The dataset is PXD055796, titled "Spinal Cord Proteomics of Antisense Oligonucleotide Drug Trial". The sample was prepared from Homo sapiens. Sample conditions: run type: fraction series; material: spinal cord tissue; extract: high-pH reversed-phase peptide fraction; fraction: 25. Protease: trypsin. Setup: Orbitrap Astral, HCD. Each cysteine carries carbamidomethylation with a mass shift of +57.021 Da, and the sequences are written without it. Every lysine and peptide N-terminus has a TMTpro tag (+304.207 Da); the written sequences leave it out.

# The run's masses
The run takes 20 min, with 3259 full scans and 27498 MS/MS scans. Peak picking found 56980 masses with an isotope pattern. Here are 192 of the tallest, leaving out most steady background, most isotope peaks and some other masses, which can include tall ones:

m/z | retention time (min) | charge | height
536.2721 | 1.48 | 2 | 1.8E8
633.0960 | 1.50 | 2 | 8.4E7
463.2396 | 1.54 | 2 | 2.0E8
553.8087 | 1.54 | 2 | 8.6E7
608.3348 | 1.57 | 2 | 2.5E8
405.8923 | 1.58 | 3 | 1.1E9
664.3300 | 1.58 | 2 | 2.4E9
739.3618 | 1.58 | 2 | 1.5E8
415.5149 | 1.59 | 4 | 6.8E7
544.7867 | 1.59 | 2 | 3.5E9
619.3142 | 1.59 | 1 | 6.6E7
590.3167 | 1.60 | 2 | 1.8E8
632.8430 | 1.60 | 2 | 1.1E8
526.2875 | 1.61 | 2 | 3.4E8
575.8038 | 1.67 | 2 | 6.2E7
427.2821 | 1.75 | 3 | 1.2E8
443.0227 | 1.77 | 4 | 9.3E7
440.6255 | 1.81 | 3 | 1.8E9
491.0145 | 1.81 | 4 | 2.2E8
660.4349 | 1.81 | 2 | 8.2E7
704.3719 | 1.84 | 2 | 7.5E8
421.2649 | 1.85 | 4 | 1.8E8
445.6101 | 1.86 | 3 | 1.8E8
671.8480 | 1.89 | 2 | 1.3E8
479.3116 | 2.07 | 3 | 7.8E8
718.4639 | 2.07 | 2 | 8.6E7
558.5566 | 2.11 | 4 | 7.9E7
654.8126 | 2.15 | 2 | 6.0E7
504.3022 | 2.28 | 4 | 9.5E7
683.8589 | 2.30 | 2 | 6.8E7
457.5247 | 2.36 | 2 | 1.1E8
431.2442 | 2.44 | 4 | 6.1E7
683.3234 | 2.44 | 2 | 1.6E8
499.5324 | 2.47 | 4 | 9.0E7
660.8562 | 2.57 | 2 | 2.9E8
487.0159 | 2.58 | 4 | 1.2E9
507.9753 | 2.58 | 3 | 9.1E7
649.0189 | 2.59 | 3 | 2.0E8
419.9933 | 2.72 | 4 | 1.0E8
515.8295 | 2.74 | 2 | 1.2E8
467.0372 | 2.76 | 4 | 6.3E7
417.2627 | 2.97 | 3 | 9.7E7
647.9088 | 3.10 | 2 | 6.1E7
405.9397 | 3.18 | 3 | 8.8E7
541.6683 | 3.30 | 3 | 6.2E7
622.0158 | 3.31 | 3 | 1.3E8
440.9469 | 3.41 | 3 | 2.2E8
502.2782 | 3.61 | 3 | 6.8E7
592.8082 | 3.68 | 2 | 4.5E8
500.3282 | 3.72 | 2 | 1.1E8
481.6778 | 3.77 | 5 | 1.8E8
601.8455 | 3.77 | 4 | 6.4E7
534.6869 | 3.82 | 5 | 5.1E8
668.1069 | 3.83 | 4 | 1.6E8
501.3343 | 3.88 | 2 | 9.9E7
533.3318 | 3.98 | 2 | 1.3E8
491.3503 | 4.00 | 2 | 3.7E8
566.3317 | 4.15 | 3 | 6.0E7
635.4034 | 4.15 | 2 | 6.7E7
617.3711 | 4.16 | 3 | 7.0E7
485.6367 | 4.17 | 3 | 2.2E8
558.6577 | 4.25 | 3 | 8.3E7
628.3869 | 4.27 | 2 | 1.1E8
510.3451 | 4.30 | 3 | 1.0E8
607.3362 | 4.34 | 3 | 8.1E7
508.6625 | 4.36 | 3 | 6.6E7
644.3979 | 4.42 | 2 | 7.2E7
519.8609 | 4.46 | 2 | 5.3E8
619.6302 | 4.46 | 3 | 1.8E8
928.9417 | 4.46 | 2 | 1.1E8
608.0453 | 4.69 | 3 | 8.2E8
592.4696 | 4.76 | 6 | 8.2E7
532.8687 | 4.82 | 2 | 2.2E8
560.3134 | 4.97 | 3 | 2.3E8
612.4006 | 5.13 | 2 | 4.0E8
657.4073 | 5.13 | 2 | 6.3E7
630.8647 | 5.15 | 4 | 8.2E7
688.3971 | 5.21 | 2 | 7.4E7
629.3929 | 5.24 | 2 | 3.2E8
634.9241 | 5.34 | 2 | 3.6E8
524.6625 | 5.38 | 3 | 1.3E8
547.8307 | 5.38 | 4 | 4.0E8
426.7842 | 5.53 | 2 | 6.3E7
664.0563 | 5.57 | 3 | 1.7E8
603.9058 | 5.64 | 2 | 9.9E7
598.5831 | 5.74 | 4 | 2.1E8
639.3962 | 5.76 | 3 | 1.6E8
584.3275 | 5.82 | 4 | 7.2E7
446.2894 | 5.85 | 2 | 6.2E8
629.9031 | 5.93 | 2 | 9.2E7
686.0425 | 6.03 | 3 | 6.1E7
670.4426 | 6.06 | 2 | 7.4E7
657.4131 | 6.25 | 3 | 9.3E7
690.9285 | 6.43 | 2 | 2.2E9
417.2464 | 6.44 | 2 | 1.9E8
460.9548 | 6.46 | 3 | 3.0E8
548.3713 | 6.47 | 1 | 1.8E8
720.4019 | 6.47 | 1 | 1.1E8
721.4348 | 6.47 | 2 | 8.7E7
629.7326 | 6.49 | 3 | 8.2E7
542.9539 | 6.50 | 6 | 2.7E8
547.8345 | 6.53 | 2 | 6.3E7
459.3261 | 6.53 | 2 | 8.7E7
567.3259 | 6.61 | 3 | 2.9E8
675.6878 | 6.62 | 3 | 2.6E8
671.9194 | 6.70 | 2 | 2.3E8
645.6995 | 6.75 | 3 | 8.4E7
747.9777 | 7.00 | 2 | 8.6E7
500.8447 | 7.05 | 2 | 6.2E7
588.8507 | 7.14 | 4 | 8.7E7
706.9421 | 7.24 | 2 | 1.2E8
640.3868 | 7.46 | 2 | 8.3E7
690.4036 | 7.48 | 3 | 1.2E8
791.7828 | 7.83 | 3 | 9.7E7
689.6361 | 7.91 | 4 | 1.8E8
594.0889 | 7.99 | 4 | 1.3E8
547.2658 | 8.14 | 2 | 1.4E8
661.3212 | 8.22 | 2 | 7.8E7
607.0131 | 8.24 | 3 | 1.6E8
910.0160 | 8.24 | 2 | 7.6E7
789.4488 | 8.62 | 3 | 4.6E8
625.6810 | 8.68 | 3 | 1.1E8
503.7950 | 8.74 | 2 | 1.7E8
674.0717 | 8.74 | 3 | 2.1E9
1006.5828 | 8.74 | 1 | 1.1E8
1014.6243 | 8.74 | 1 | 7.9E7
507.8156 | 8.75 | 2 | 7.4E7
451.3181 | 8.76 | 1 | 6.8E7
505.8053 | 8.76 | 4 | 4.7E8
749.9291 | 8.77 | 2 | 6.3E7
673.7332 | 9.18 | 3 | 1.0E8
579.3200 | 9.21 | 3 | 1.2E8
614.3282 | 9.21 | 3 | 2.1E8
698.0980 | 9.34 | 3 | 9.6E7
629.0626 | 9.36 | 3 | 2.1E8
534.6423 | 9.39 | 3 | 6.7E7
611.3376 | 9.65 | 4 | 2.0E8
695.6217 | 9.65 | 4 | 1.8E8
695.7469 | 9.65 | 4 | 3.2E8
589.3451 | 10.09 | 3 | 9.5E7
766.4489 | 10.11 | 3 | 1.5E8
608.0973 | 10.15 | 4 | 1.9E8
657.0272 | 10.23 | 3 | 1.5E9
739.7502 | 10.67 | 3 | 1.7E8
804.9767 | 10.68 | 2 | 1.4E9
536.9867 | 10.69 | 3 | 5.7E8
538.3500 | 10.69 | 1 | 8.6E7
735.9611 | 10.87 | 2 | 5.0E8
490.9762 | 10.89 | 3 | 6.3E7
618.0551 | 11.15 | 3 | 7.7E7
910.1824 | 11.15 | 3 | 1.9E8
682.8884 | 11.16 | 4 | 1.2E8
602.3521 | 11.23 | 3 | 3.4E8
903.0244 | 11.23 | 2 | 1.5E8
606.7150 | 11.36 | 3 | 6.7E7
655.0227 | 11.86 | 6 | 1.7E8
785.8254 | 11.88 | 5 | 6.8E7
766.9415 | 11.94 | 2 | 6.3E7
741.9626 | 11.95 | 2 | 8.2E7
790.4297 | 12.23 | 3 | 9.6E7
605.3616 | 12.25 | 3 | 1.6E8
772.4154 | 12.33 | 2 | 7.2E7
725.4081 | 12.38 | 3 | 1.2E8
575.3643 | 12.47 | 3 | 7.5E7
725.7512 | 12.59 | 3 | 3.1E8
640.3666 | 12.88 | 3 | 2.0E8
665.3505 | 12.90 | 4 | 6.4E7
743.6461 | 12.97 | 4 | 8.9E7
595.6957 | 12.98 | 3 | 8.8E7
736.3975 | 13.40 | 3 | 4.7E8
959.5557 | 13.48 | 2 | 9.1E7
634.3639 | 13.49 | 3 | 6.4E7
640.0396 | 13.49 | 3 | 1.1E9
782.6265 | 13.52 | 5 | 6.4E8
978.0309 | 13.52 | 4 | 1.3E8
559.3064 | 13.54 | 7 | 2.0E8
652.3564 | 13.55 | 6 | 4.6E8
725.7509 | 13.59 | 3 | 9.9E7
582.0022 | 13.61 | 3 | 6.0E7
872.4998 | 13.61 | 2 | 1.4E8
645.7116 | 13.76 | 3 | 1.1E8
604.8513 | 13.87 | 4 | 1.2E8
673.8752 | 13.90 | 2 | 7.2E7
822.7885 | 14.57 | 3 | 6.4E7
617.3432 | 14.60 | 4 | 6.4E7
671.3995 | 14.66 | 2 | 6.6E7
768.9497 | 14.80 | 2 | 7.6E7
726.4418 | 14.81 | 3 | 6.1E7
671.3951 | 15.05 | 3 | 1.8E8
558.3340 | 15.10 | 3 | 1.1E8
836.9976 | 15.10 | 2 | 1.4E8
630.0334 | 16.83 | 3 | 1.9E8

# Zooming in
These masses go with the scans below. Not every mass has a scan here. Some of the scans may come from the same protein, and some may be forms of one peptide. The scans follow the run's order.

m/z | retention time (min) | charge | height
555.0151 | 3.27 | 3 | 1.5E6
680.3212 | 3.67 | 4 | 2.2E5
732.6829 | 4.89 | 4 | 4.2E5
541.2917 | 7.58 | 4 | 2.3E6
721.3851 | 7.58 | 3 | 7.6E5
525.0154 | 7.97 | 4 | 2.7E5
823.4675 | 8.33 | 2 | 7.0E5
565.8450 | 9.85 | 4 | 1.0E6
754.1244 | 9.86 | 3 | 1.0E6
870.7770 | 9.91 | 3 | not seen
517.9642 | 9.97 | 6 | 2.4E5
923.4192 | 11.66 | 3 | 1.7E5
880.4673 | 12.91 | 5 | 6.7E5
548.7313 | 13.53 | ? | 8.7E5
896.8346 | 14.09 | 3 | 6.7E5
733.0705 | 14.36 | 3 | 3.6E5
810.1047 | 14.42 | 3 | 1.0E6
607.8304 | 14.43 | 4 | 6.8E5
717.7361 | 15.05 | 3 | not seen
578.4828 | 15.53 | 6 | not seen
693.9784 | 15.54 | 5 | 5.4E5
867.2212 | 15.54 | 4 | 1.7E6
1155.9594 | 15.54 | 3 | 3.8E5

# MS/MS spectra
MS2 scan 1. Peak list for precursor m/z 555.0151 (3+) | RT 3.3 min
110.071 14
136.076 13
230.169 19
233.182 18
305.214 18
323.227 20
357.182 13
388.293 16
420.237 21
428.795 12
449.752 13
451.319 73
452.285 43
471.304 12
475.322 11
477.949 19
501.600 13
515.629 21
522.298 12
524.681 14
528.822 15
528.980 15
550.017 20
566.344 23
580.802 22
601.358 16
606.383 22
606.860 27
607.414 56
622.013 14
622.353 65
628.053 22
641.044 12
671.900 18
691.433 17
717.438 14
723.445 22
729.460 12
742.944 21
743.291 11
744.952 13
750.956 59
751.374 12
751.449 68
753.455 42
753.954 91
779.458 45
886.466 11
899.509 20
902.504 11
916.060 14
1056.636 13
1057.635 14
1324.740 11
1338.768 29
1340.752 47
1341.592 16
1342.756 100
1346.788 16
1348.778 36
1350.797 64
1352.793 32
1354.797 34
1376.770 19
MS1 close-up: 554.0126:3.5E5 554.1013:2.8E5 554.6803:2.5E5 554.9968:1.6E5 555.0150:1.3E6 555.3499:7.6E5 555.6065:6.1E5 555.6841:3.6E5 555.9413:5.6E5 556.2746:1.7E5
Assignments:
* 451.32 = y1
* 607.41 = y3
* 779.46 = y5
* 606.38 = y6^2+
* 452.29 = b1
* 471.30 = b3^2+
* 1056.64 = b4
* 528.82 = b4^2+
* 606.86 = b6^2+
* 305.21 = cleaved tag
* 1057.64 = b4 M+1
Top candidate: FKGDGVK, probability 0.95
Protein: Disabled homolog 2 (DAB2, P98082)

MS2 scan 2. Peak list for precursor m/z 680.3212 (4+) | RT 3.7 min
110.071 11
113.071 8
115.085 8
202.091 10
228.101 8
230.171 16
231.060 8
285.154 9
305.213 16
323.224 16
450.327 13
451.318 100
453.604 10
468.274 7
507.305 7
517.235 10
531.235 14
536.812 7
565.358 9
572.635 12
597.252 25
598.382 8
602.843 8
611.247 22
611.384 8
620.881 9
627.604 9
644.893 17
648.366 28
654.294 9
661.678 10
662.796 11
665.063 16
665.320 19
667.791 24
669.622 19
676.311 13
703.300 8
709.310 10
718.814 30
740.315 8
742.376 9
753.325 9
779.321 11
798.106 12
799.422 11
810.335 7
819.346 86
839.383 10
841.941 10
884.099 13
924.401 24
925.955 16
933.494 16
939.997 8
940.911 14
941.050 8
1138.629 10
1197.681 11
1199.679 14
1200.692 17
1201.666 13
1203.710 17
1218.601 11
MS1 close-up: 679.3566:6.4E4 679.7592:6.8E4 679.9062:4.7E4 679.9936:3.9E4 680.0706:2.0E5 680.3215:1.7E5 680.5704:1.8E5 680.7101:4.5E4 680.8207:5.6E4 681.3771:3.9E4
Assignments:
* 451.32 = y1
* 924.40 = b5
* 531.24 = b6^2+
* 611.25 = b7^2+
* 667.79 = b8^2+
* 819.35 = b11^2+
* 709.31 = b9-H2O^2+
* 753.33 = b10-NH3^2+
* 810.34 = b11-H2O^2+
* 110.07 = H immonium
* 305.21 = cleaved tag
Top candidate: CSQEDHCLTSDLEDDRK picked at isotope +2, probability 0.30 or anything else, probability 0.70
Protein: LIM and cysteine-rich domains protein 1 (LMCD1, Q9NZU5), if the peptide is right

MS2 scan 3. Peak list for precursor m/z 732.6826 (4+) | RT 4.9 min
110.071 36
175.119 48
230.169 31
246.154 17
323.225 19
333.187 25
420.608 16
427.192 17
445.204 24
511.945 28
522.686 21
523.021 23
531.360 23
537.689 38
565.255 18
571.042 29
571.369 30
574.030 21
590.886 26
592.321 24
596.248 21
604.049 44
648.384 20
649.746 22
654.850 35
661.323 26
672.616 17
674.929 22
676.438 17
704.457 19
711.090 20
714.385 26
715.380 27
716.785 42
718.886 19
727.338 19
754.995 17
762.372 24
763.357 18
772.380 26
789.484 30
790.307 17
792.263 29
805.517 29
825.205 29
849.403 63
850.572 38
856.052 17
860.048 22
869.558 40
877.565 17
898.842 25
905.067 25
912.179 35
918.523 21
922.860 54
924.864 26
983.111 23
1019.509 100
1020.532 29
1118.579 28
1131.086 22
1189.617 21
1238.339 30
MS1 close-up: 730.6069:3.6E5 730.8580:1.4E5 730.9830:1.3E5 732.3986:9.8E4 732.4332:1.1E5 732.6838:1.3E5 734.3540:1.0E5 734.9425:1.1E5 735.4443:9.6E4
Assignments:
* 175.12 = y1
* 333.19 = y3
* 661.32 = y6
* 762.37 = y7
* 849.40 = y8
* 1019.51 = y10
* 1118.58 = y11
* 1189.62 = y12
* 755.00 = b5^2+
* 805.52 = b6^2+
* 869.56 = b7^2+
* 905.07 = b8^2+
* 983.11 = b10^2+
* 445.20 = y4-NH3
Top candidate: KKEPLTQAVGLSTQAEGTR picked at isotope +1, probability 0.99
Protein: Nucleoporin NUP188 (NUP188, Q5SRE5)

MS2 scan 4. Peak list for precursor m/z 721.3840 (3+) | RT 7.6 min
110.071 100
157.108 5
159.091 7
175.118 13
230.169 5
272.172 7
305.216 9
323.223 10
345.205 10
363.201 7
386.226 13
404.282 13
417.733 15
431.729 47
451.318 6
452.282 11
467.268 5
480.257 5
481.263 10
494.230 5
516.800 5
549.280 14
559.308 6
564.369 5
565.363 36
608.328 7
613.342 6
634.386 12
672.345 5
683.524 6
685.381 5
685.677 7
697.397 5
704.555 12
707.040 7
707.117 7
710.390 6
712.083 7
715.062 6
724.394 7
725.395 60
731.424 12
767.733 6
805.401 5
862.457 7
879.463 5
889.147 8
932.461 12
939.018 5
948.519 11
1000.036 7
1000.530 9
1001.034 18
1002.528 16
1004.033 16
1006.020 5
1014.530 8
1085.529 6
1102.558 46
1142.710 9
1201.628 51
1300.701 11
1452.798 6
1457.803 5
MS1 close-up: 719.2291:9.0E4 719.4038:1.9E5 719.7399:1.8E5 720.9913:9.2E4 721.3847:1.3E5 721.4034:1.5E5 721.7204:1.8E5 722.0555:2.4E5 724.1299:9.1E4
Assignments:
* 175.12 = y1
* 932.46 = y7
* 1102.56 = y9
* 1201.63 = y10
* 1300.70 = y11
* 452.28 = b1
* 565.36 = b2
* 725.40 = b3
* 862.46 = b4
* 431.73 = b4^2+
* 481.26 = b5^2+
* 559.31 = b7^2+
* 157.11 = y1-H2O
* 1085.53 = y9-NH3
* 697.40 = a3
* 494.23 = QHID internal
* 110.07 = H immonium
* 305.22 = cleaved tag
Top candidate: FICHVVGITYQHIDR, probability 0.99
Protein: Eukaryotic translation initiation factor 3 subunit K (EIF3K, Q9UBQ5)

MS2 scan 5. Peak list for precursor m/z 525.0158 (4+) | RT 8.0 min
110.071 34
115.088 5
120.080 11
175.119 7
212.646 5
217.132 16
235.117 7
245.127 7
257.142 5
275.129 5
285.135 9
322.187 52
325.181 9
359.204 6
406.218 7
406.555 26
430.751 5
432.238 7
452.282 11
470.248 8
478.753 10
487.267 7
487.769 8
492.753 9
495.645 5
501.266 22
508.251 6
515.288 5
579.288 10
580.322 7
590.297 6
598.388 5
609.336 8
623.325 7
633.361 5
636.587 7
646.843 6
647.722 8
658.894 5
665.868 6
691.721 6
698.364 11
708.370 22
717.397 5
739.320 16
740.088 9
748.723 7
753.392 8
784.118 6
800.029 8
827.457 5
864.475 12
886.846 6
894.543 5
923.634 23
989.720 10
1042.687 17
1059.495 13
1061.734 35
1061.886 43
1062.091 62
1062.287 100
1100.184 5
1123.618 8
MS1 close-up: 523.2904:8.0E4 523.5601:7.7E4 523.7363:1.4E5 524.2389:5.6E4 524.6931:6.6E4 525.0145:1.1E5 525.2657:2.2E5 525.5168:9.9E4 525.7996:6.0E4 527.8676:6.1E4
Assignments:
* 175.12 = y1
* 322.19 = y2
* 508.25 = y4
* 579.29 = y5
* 739.32 = y6
* 452.28 = b1
* 717.40 = b3
* 359.20 = b3^2+
* 864.48 = b4
* 501.27 = b5^2+
* 623.33 = b7^2+
* 492.75 = b5-NH3^2+
* 110.07 = H immonium
* 120.08 = F immonium
Top candidate: FHQFHPFLCAADFR, probability 0.99
Protein: Type 2 lactosamine alpha-2,3-sialyltransferase (ST3GAL6, Q9Y274)

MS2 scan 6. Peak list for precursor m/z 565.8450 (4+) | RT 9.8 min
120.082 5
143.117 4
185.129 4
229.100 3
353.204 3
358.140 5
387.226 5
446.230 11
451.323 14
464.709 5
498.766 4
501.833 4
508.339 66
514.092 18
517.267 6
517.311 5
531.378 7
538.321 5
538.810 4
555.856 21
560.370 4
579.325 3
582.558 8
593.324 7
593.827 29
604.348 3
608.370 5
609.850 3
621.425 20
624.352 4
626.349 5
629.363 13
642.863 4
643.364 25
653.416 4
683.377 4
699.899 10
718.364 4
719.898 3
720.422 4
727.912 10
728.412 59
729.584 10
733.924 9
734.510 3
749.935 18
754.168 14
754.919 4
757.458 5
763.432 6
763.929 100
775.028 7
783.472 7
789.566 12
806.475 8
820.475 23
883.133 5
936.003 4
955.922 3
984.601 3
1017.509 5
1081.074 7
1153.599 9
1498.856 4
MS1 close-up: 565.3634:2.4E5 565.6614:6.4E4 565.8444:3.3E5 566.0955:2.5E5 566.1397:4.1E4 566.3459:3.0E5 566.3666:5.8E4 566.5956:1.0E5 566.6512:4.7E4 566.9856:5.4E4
Assignments:
* 451.32 = y1
* 508.34 = y2
* 621.43 = y3
* 734.51 = y4
* 593.83 = b8^2+
* 643.36 = b9^2+
* 699.90 = b10^2+
* 728.41 = b11^2+
* 763.93 = b12^2+
* 820.48 = b13^2+
* 719.90 = b11-NH3^2+
* 754.92 = b12-H2O^2+
* 185.13 = AL internal
Top candidate: SQEGRPVQVIGALIGK, probability 0.99
Protein: COP9 signalosome complex subunit 6 (COPS6, Q7L5N1)

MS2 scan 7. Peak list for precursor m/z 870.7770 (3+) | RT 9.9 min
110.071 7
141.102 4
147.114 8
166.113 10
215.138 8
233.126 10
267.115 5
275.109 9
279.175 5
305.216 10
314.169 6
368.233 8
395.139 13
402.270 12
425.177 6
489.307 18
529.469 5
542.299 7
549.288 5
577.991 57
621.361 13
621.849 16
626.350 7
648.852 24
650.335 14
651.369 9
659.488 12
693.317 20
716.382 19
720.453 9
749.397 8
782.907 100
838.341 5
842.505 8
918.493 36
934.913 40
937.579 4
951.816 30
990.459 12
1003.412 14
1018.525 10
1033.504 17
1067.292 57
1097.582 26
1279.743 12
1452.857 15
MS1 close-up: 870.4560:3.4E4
Assignments: no assignments
Top candidate: unidentified

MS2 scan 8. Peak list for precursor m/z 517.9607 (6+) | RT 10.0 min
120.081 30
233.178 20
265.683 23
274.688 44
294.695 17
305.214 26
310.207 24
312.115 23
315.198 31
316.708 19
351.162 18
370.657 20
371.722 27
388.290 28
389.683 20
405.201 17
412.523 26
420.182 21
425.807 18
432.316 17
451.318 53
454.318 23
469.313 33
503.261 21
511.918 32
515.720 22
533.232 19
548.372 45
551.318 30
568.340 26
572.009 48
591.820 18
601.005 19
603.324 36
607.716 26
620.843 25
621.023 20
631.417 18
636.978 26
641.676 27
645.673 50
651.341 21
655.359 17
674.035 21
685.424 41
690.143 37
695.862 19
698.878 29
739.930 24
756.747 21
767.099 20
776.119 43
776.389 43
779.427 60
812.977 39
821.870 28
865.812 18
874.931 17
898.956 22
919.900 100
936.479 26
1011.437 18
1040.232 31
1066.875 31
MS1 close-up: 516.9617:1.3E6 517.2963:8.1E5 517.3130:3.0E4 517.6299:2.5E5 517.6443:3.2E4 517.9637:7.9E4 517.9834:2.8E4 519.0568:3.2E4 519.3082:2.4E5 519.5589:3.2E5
Assignments: no assignments
Top candidate: unknown

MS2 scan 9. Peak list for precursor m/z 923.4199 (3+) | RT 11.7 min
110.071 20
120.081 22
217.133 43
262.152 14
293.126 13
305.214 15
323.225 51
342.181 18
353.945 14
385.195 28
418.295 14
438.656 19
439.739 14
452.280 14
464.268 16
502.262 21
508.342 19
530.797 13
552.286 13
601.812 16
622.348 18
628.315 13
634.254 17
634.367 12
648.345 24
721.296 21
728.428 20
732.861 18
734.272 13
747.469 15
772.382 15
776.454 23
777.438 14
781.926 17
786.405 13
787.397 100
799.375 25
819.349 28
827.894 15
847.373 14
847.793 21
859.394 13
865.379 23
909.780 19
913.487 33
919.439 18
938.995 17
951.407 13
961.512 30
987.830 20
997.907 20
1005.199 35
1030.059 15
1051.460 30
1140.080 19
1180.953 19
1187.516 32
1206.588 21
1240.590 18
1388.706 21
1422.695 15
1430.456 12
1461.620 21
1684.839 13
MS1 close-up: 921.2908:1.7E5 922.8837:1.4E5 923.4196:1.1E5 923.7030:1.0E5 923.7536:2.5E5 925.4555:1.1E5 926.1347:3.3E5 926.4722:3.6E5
Assignments:
* 262.15 = y2
* 819.35 = y6
* 1187.52 = y10
* 452.28 = b1
* 787.40 = b4
* 622.35 = b3-H2O
* 120.08 = F immonium
* 305.21 = cleaved tag
Top candidate: FSTM(+15.99)PFLYCNPGDVCYYASR, probability 0.90
Protein: Collagen alpha-2(IV) chain (COL4A2, P08572)

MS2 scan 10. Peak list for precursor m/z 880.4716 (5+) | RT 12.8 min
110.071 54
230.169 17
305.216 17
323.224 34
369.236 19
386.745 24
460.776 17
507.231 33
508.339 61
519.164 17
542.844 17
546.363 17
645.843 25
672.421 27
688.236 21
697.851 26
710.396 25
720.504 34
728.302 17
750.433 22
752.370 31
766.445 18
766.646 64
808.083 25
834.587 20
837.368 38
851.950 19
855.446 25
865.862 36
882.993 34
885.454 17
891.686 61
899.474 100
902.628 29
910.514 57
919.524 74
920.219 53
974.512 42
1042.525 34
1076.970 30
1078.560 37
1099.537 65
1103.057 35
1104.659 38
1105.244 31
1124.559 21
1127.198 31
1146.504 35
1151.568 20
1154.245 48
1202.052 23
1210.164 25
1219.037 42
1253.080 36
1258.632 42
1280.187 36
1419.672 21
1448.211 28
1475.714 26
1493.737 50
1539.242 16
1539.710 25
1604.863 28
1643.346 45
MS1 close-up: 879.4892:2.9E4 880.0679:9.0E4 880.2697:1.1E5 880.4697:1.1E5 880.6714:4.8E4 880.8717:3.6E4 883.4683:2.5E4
Assignments:
* 855.45 = b4
* 1099.54 = b16^2+
* 1448.21 = b20-H2O^2+
* 110.07 = H immonium
* 305.22 = cleaved tag
Top candidate: FQM(+15.99)QVLPQCGHAVHEDAPDKVAEAVATFLIRHR picked at isotope +3, probability 0.30 or GTITLELLKHNEAYTWTN(+0.98)PTCCVHNVIIGK picked at isotope +2, probability 0.05 or GTITLELLKHN(+0.98)EAYTWTNPTCCVHNVIIGK picked at isotope +2, probability 0.05 or anything else, probability 0.60

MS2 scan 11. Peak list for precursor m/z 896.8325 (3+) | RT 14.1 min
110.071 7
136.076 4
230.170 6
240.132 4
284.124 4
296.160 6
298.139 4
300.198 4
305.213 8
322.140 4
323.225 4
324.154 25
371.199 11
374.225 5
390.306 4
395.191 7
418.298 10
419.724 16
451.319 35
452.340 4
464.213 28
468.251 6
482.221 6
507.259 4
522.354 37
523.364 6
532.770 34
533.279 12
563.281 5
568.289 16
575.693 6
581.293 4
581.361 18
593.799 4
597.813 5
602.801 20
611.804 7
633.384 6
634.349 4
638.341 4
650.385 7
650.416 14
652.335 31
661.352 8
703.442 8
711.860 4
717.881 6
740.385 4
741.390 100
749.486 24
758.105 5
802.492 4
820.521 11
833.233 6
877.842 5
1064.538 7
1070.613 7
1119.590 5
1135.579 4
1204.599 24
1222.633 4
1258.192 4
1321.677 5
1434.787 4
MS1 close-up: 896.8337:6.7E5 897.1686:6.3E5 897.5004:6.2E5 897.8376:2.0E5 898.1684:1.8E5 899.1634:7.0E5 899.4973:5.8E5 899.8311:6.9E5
Assignments:
* 451.32 = y1
* 522.35 = y2
* 650.42 = y3
* 749.49 = y4
* 820.52 = y5
* 1070.61 = y7
* 418.30 = b1
* 581.36 = b2
* 741.39 = b3
* 1064.54 = b6
* 1135.58 = b7
* 1321.68 = b9
* 633.38 = y3-NH3
* 1204.60 = b8-H2O
* 390.31 = a1
* 298.14 = PEA internal
* 322.14 = ASY internal
* 324.15 = PPE internal
* 395.19 = PPEA internal
* 482.22 = PPEAS internal
* 581.29 = PPEASV internal
* 136.08 = Y immonium
* 305.21 = cleaved tag
Top candidate: IYCPPEASVLLASYAVQAK, probability 0.99
Protein: Merlin (NF2, P35240)

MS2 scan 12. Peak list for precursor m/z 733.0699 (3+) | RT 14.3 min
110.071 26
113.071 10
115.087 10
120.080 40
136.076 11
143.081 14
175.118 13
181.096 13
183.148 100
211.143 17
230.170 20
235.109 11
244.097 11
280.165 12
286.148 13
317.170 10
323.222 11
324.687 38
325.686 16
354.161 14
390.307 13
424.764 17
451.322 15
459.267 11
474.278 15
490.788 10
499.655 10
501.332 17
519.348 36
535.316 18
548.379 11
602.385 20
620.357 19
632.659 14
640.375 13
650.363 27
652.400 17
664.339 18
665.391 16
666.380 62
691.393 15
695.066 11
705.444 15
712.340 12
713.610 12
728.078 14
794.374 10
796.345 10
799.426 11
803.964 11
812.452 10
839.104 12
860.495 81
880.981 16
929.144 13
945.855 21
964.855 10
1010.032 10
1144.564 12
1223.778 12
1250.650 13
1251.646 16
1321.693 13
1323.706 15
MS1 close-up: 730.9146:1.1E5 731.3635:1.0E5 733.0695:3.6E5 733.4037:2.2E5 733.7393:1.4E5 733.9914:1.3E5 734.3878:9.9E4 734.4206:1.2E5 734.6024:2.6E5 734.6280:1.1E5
Assignments:
* 175.12 = y1
* 650.36 = y5
* 325.69 = y5^2+
* 860.50 = y7
* 1250.65 = y10
* 1321.69 = y11
* 519.35 = b2
* 666.38 = b3
* 286.15 = y2-NH3
* 317.17 = y5-NH3^2+
* 501.33 = b2-H2O
* 602.39 = b3-CH4SO
* 390.31 = a1
* 120.08 = F immonium
* 1251.65 = y10 M+1
Top candidate: ITM(+15.99)PIAFNEPLSFLQR, probability 0.90
Protein: Oxysterol-binding protein-related protein 2 (OSBPL2, Q9H1P3)

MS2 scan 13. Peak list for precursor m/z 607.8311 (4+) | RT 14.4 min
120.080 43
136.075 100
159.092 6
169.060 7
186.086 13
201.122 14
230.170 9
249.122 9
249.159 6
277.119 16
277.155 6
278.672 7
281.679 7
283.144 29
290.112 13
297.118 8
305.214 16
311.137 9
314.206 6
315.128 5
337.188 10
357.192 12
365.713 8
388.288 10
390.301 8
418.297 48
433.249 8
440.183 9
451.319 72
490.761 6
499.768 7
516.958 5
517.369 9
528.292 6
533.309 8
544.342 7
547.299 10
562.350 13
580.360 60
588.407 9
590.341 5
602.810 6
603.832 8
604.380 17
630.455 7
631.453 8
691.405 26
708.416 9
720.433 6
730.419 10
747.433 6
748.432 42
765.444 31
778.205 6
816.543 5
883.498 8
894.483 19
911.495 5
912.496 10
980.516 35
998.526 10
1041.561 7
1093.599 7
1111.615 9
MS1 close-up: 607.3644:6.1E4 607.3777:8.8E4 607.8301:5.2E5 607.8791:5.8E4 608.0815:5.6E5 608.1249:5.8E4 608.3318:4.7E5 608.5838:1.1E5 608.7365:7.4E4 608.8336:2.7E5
Assignments:
* 451.32 = y1
* 580.36 = y2
* 708.42 = y3
* 765.44 = y4
* 894.48 = y5
* 1041.56 = y6
* 602.81 = y7^2+
* 418.30 = b1
* 604.38 = b2
* 691.41 = b3
* 748.43 = b4
* 911.50 = b5
* 998.53 = b6
* 1111.62 = b7
* 562.35 = y2-H2O
* 281.68 = y2-H2O^2+
* 747.43 = y4-H2O
* 730.42 = b4-H2O
* 980.52 = b6-H2O
* 1093.60 = b7-H2O
* 390.30 = a1
* 720.43 = a4
* 883.50 = a5
* 186.09 = GQ internal
* 201.12 = SL internal
* 249.12 = FE-CO internal
* 249.16 = LY-CO internal
* 277.12 = FE internal
* 277.16 = LY internal
* 283.14 = YF-CO internal
* 297.12 = EGQ-H2O internal
* 311.14 = YF internal
* 314.21 = SLL internal
* 315.13 = EGQ internal
* 440.18 = YFE internal
* 120.08 = F immonium
* 136.08 = Y immonium
* 159.09 = W immonium
* 305.21 = cleaved tag
Top candidate: LWSGYSLLYFEGQEK, probability 0.99
Protein: Collagen alpha-2(IV) chain (COL4A2, P08572)

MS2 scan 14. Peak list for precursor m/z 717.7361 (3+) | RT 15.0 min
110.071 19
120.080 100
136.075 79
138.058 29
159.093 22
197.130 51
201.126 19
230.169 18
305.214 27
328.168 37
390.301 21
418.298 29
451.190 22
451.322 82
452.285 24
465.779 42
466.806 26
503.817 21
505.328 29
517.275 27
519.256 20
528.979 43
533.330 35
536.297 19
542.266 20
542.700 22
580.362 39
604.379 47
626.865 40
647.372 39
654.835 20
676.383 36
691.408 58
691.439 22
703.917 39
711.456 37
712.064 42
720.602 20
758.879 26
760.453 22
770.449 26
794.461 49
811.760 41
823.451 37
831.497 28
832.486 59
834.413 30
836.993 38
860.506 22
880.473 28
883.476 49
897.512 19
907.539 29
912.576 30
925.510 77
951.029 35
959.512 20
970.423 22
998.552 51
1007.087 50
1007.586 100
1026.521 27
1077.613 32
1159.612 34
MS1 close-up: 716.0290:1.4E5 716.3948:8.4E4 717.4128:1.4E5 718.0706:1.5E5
Assignments:
* 451.32 = y1
* 580.36 = y2
* 794.46 = y4
* 907.54 = y5
* 880.47 = y12^2+
* 505.33 = b2
* 691.41 = b3
* 925.51 = b5
* 897.51 = a5
* 712.06 = prec-NH3^3+
* 120.08 = F immonium
* 136.08 = Y immonium
* 159.09 = W immonium
* 305.21 = cleaved tag
Top candidate: SIWYAFTALDVEK, probability 0.99
Protein: Differentially expressed in FDCP 6 homolog (DEF6, Q9H4E7)

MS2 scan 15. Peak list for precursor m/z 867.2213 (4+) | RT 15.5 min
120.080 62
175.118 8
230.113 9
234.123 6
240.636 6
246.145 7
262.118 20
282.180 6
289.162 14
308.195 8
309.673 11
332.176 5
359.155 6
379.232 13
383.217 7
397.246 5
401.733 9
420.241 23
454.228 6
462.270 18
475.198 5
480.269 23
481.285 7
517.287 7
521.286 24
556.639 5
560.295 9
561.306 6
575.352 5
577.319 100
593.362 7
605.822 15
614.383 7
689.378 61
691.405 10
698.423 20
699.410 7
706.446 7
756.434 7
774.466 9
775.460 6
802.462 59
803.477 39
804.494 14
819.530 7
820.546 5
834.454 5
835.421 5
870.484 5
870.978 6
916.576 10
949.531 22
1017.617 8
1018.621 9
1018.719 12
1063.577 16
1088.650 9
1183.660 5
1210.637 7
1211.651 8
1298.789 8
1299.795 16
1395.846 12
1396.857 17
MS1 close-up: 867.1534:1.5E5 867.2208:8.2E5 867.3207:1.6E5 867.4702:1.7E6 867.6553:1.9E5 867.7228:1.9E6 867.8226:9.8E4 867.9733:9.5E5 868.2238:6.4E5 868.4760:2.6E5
Assignments:
* 175.12 = y1
* 383.22 = y3
* 480.27 = y4
* 240.64 = y4^2+
* 577.32 = y5
* 289.16 = y5^2+
* 803.48 = y7
* 916.58 = y8
* 1017.62 = y9
* 1088.65 = y10
* 1298.79 = y12
* 1395.85 = y13
* 698.42 = y13^2+
* 420.24 = b1
* 521.29 = b2
* 689.38 = b4
* 802.46 = b5
* 949.53 = b6
* 1063.58 = b7
* 1210.64 = b8
* 560.30 = y5-NH3
* 774.47 = a5
* 230.11 = TQ internal
* 234.12 = FN-CO internal
* 262.12 = FN internal
* 282.18 = PAL internal
* 308.20 = PPL internal
* 359.16 = TQE internal
* 379.23 = PPLA internal
* 593.36 = PPLATI internal
* 120.08 = F immonium
* 1018.62 = y9 M+1
* 1211.65 = b8 M+1
* 1396.86 = y13 M+1
Top candidate: DTPALFNFTTQELSSNPPLATILIPPHAR, probability 0.99
Protein: Glycogen synthase kinase-3 beta (GSK3B, P49841)

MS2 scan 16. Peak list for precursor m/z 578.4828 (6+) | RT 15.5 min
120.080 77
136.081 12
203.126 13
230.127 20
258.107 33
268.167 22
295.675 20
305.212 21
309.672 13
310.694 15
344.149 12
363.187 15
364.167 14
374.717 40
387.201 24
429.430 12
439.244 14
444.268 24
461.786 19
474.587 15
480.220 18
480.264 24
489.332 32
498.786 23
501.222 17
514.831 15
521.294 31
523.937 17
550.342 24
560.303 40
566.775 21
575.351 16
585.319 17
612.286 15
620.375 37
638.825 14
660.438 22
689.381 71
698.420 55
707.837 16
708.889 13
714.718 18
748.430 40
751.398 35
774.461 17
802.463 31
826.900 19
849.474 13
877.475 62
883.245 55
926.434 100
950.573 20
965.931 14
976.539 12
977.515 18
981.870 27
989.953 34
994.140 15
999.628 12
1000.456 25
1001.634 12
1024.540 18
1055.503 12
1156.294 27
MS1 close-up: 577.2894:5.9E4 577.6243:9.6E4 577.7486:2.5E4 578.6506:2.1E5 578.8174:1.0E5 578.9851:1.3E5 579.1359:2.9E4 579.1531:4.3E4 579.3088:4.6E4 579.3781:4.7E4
The same neutral mass as scan 15, in a different charge state and at about the same time. Shared peaks include that scan's b2, b4, b5, y4 and y13^2+.
Assignments:
* 480.26 = y4
* 698.42 = y13^2+
* 521.29 = b2
* 689.38 = b4
* 802.46 = b5
* 560.30 = y5-NH3
* 999.63 = y9-H2O
* 120.08 = F immonium
* 305.21 = cleaved tag
Top candidate: DTPALFNFTTQELSSNPPLATILIPPHAR, probability 0.60 or anything else, probability 0.40
Protein: Glycogen synthase kinase-3 beta (GSK3B, P49841), if the peptide is right

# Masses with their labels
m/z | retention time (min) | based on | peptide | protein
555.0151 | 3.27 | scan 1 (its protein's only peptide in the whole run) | FKGDGVK | DAB2 (rests on one peptide)
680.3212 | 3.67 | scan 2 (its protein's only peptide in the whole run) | CSQEDHCLTSDLEDDRK picked at isotope +2 (only a guess) | LMCD1, if the peptide is right (rests on one peptide)
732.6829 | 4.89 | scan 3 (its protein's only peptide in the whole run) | KKEPLTQAVGLSTQAEGTR picked at isotope +1 | NUP188 (rests on one peptide)
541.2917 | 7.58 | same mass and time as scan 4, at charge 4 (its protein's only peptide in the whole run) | FICHVVGITYQHIDR | EIF3K (rests on one peptide)
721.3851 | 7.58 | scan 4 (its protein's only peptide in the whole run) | FICHVVGITYQHIDR | EIF3K (rests on one peptide)
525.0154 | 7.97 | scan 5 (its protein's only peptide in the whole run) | FHQFHPFLCAADFR | ST3GAL6 (rests on one peptide)
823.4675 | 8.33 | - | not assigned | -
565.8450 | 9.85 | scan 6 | SQEGRPVQVIGALIGK | COPS6
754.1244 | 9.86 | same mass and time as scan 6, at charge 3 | SQEGRPVQVIGALIGK | COPS6
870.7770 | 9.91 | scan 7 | not assigned | -
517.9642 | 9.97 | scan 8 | not assigned | -
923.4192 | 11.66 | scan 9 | FSTM(+15.99)PFLYCNPGDVCYYASR | COL4A2
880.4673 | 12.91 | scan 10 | FQM(+15.99)QVLPQCGHAVHEDAPDKVAEAVATFLIRHR picked at isotope +3 (only a guess) | -
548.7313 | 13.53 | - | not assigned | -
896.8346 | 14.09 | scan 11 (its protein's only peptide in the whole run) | IYCPPEASVLLASYAVQAK | NF2 (rests on one peptide)
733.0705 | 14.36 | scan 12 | ITM(+15.99)PIAFNEPLSFLQR | OSBPL2
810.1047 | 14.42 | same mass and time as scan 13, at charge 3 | LWSGYSLLYFEGQEK | COL4A2
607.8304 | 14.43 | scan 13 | LWSGYSLLYFEGQEK | COL4A2
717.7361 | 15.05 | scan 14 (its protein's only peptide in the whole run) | SIWYAFTALDVEK | DEF6 (rests on one peptide)
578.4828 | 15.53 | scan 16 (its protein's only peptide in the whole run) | DTPALFNFTTQELSSNPPLATILIPPHAR (uncertain) | GSK3B, if the peptide is right (rests on one peptide)
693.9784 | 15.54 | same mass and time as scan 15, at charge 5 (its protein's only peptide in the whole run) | DTPALFNFTTQELSSNPPLATILIPPHAR | GSK3B (rests on one peptide)
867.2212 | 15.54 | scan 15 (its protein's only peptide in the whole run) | DTPALFNFTTQELSSNPPLATILIPPHAR | GSK3B (rests on one peptide)
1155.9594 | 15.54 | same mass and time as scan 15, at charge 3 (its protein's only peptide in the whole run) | DTPALFNFTTQELSSNPPLATILIPPHAR | GSK3B (rests on one peptide)

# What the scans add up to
- Scans 9 and 13: 2 peptides of Collagen alpha-2(IV) chain (COL4A2, P08572). These scans cover residues 1511-1525 and 1541-1560 of its 1712 residues.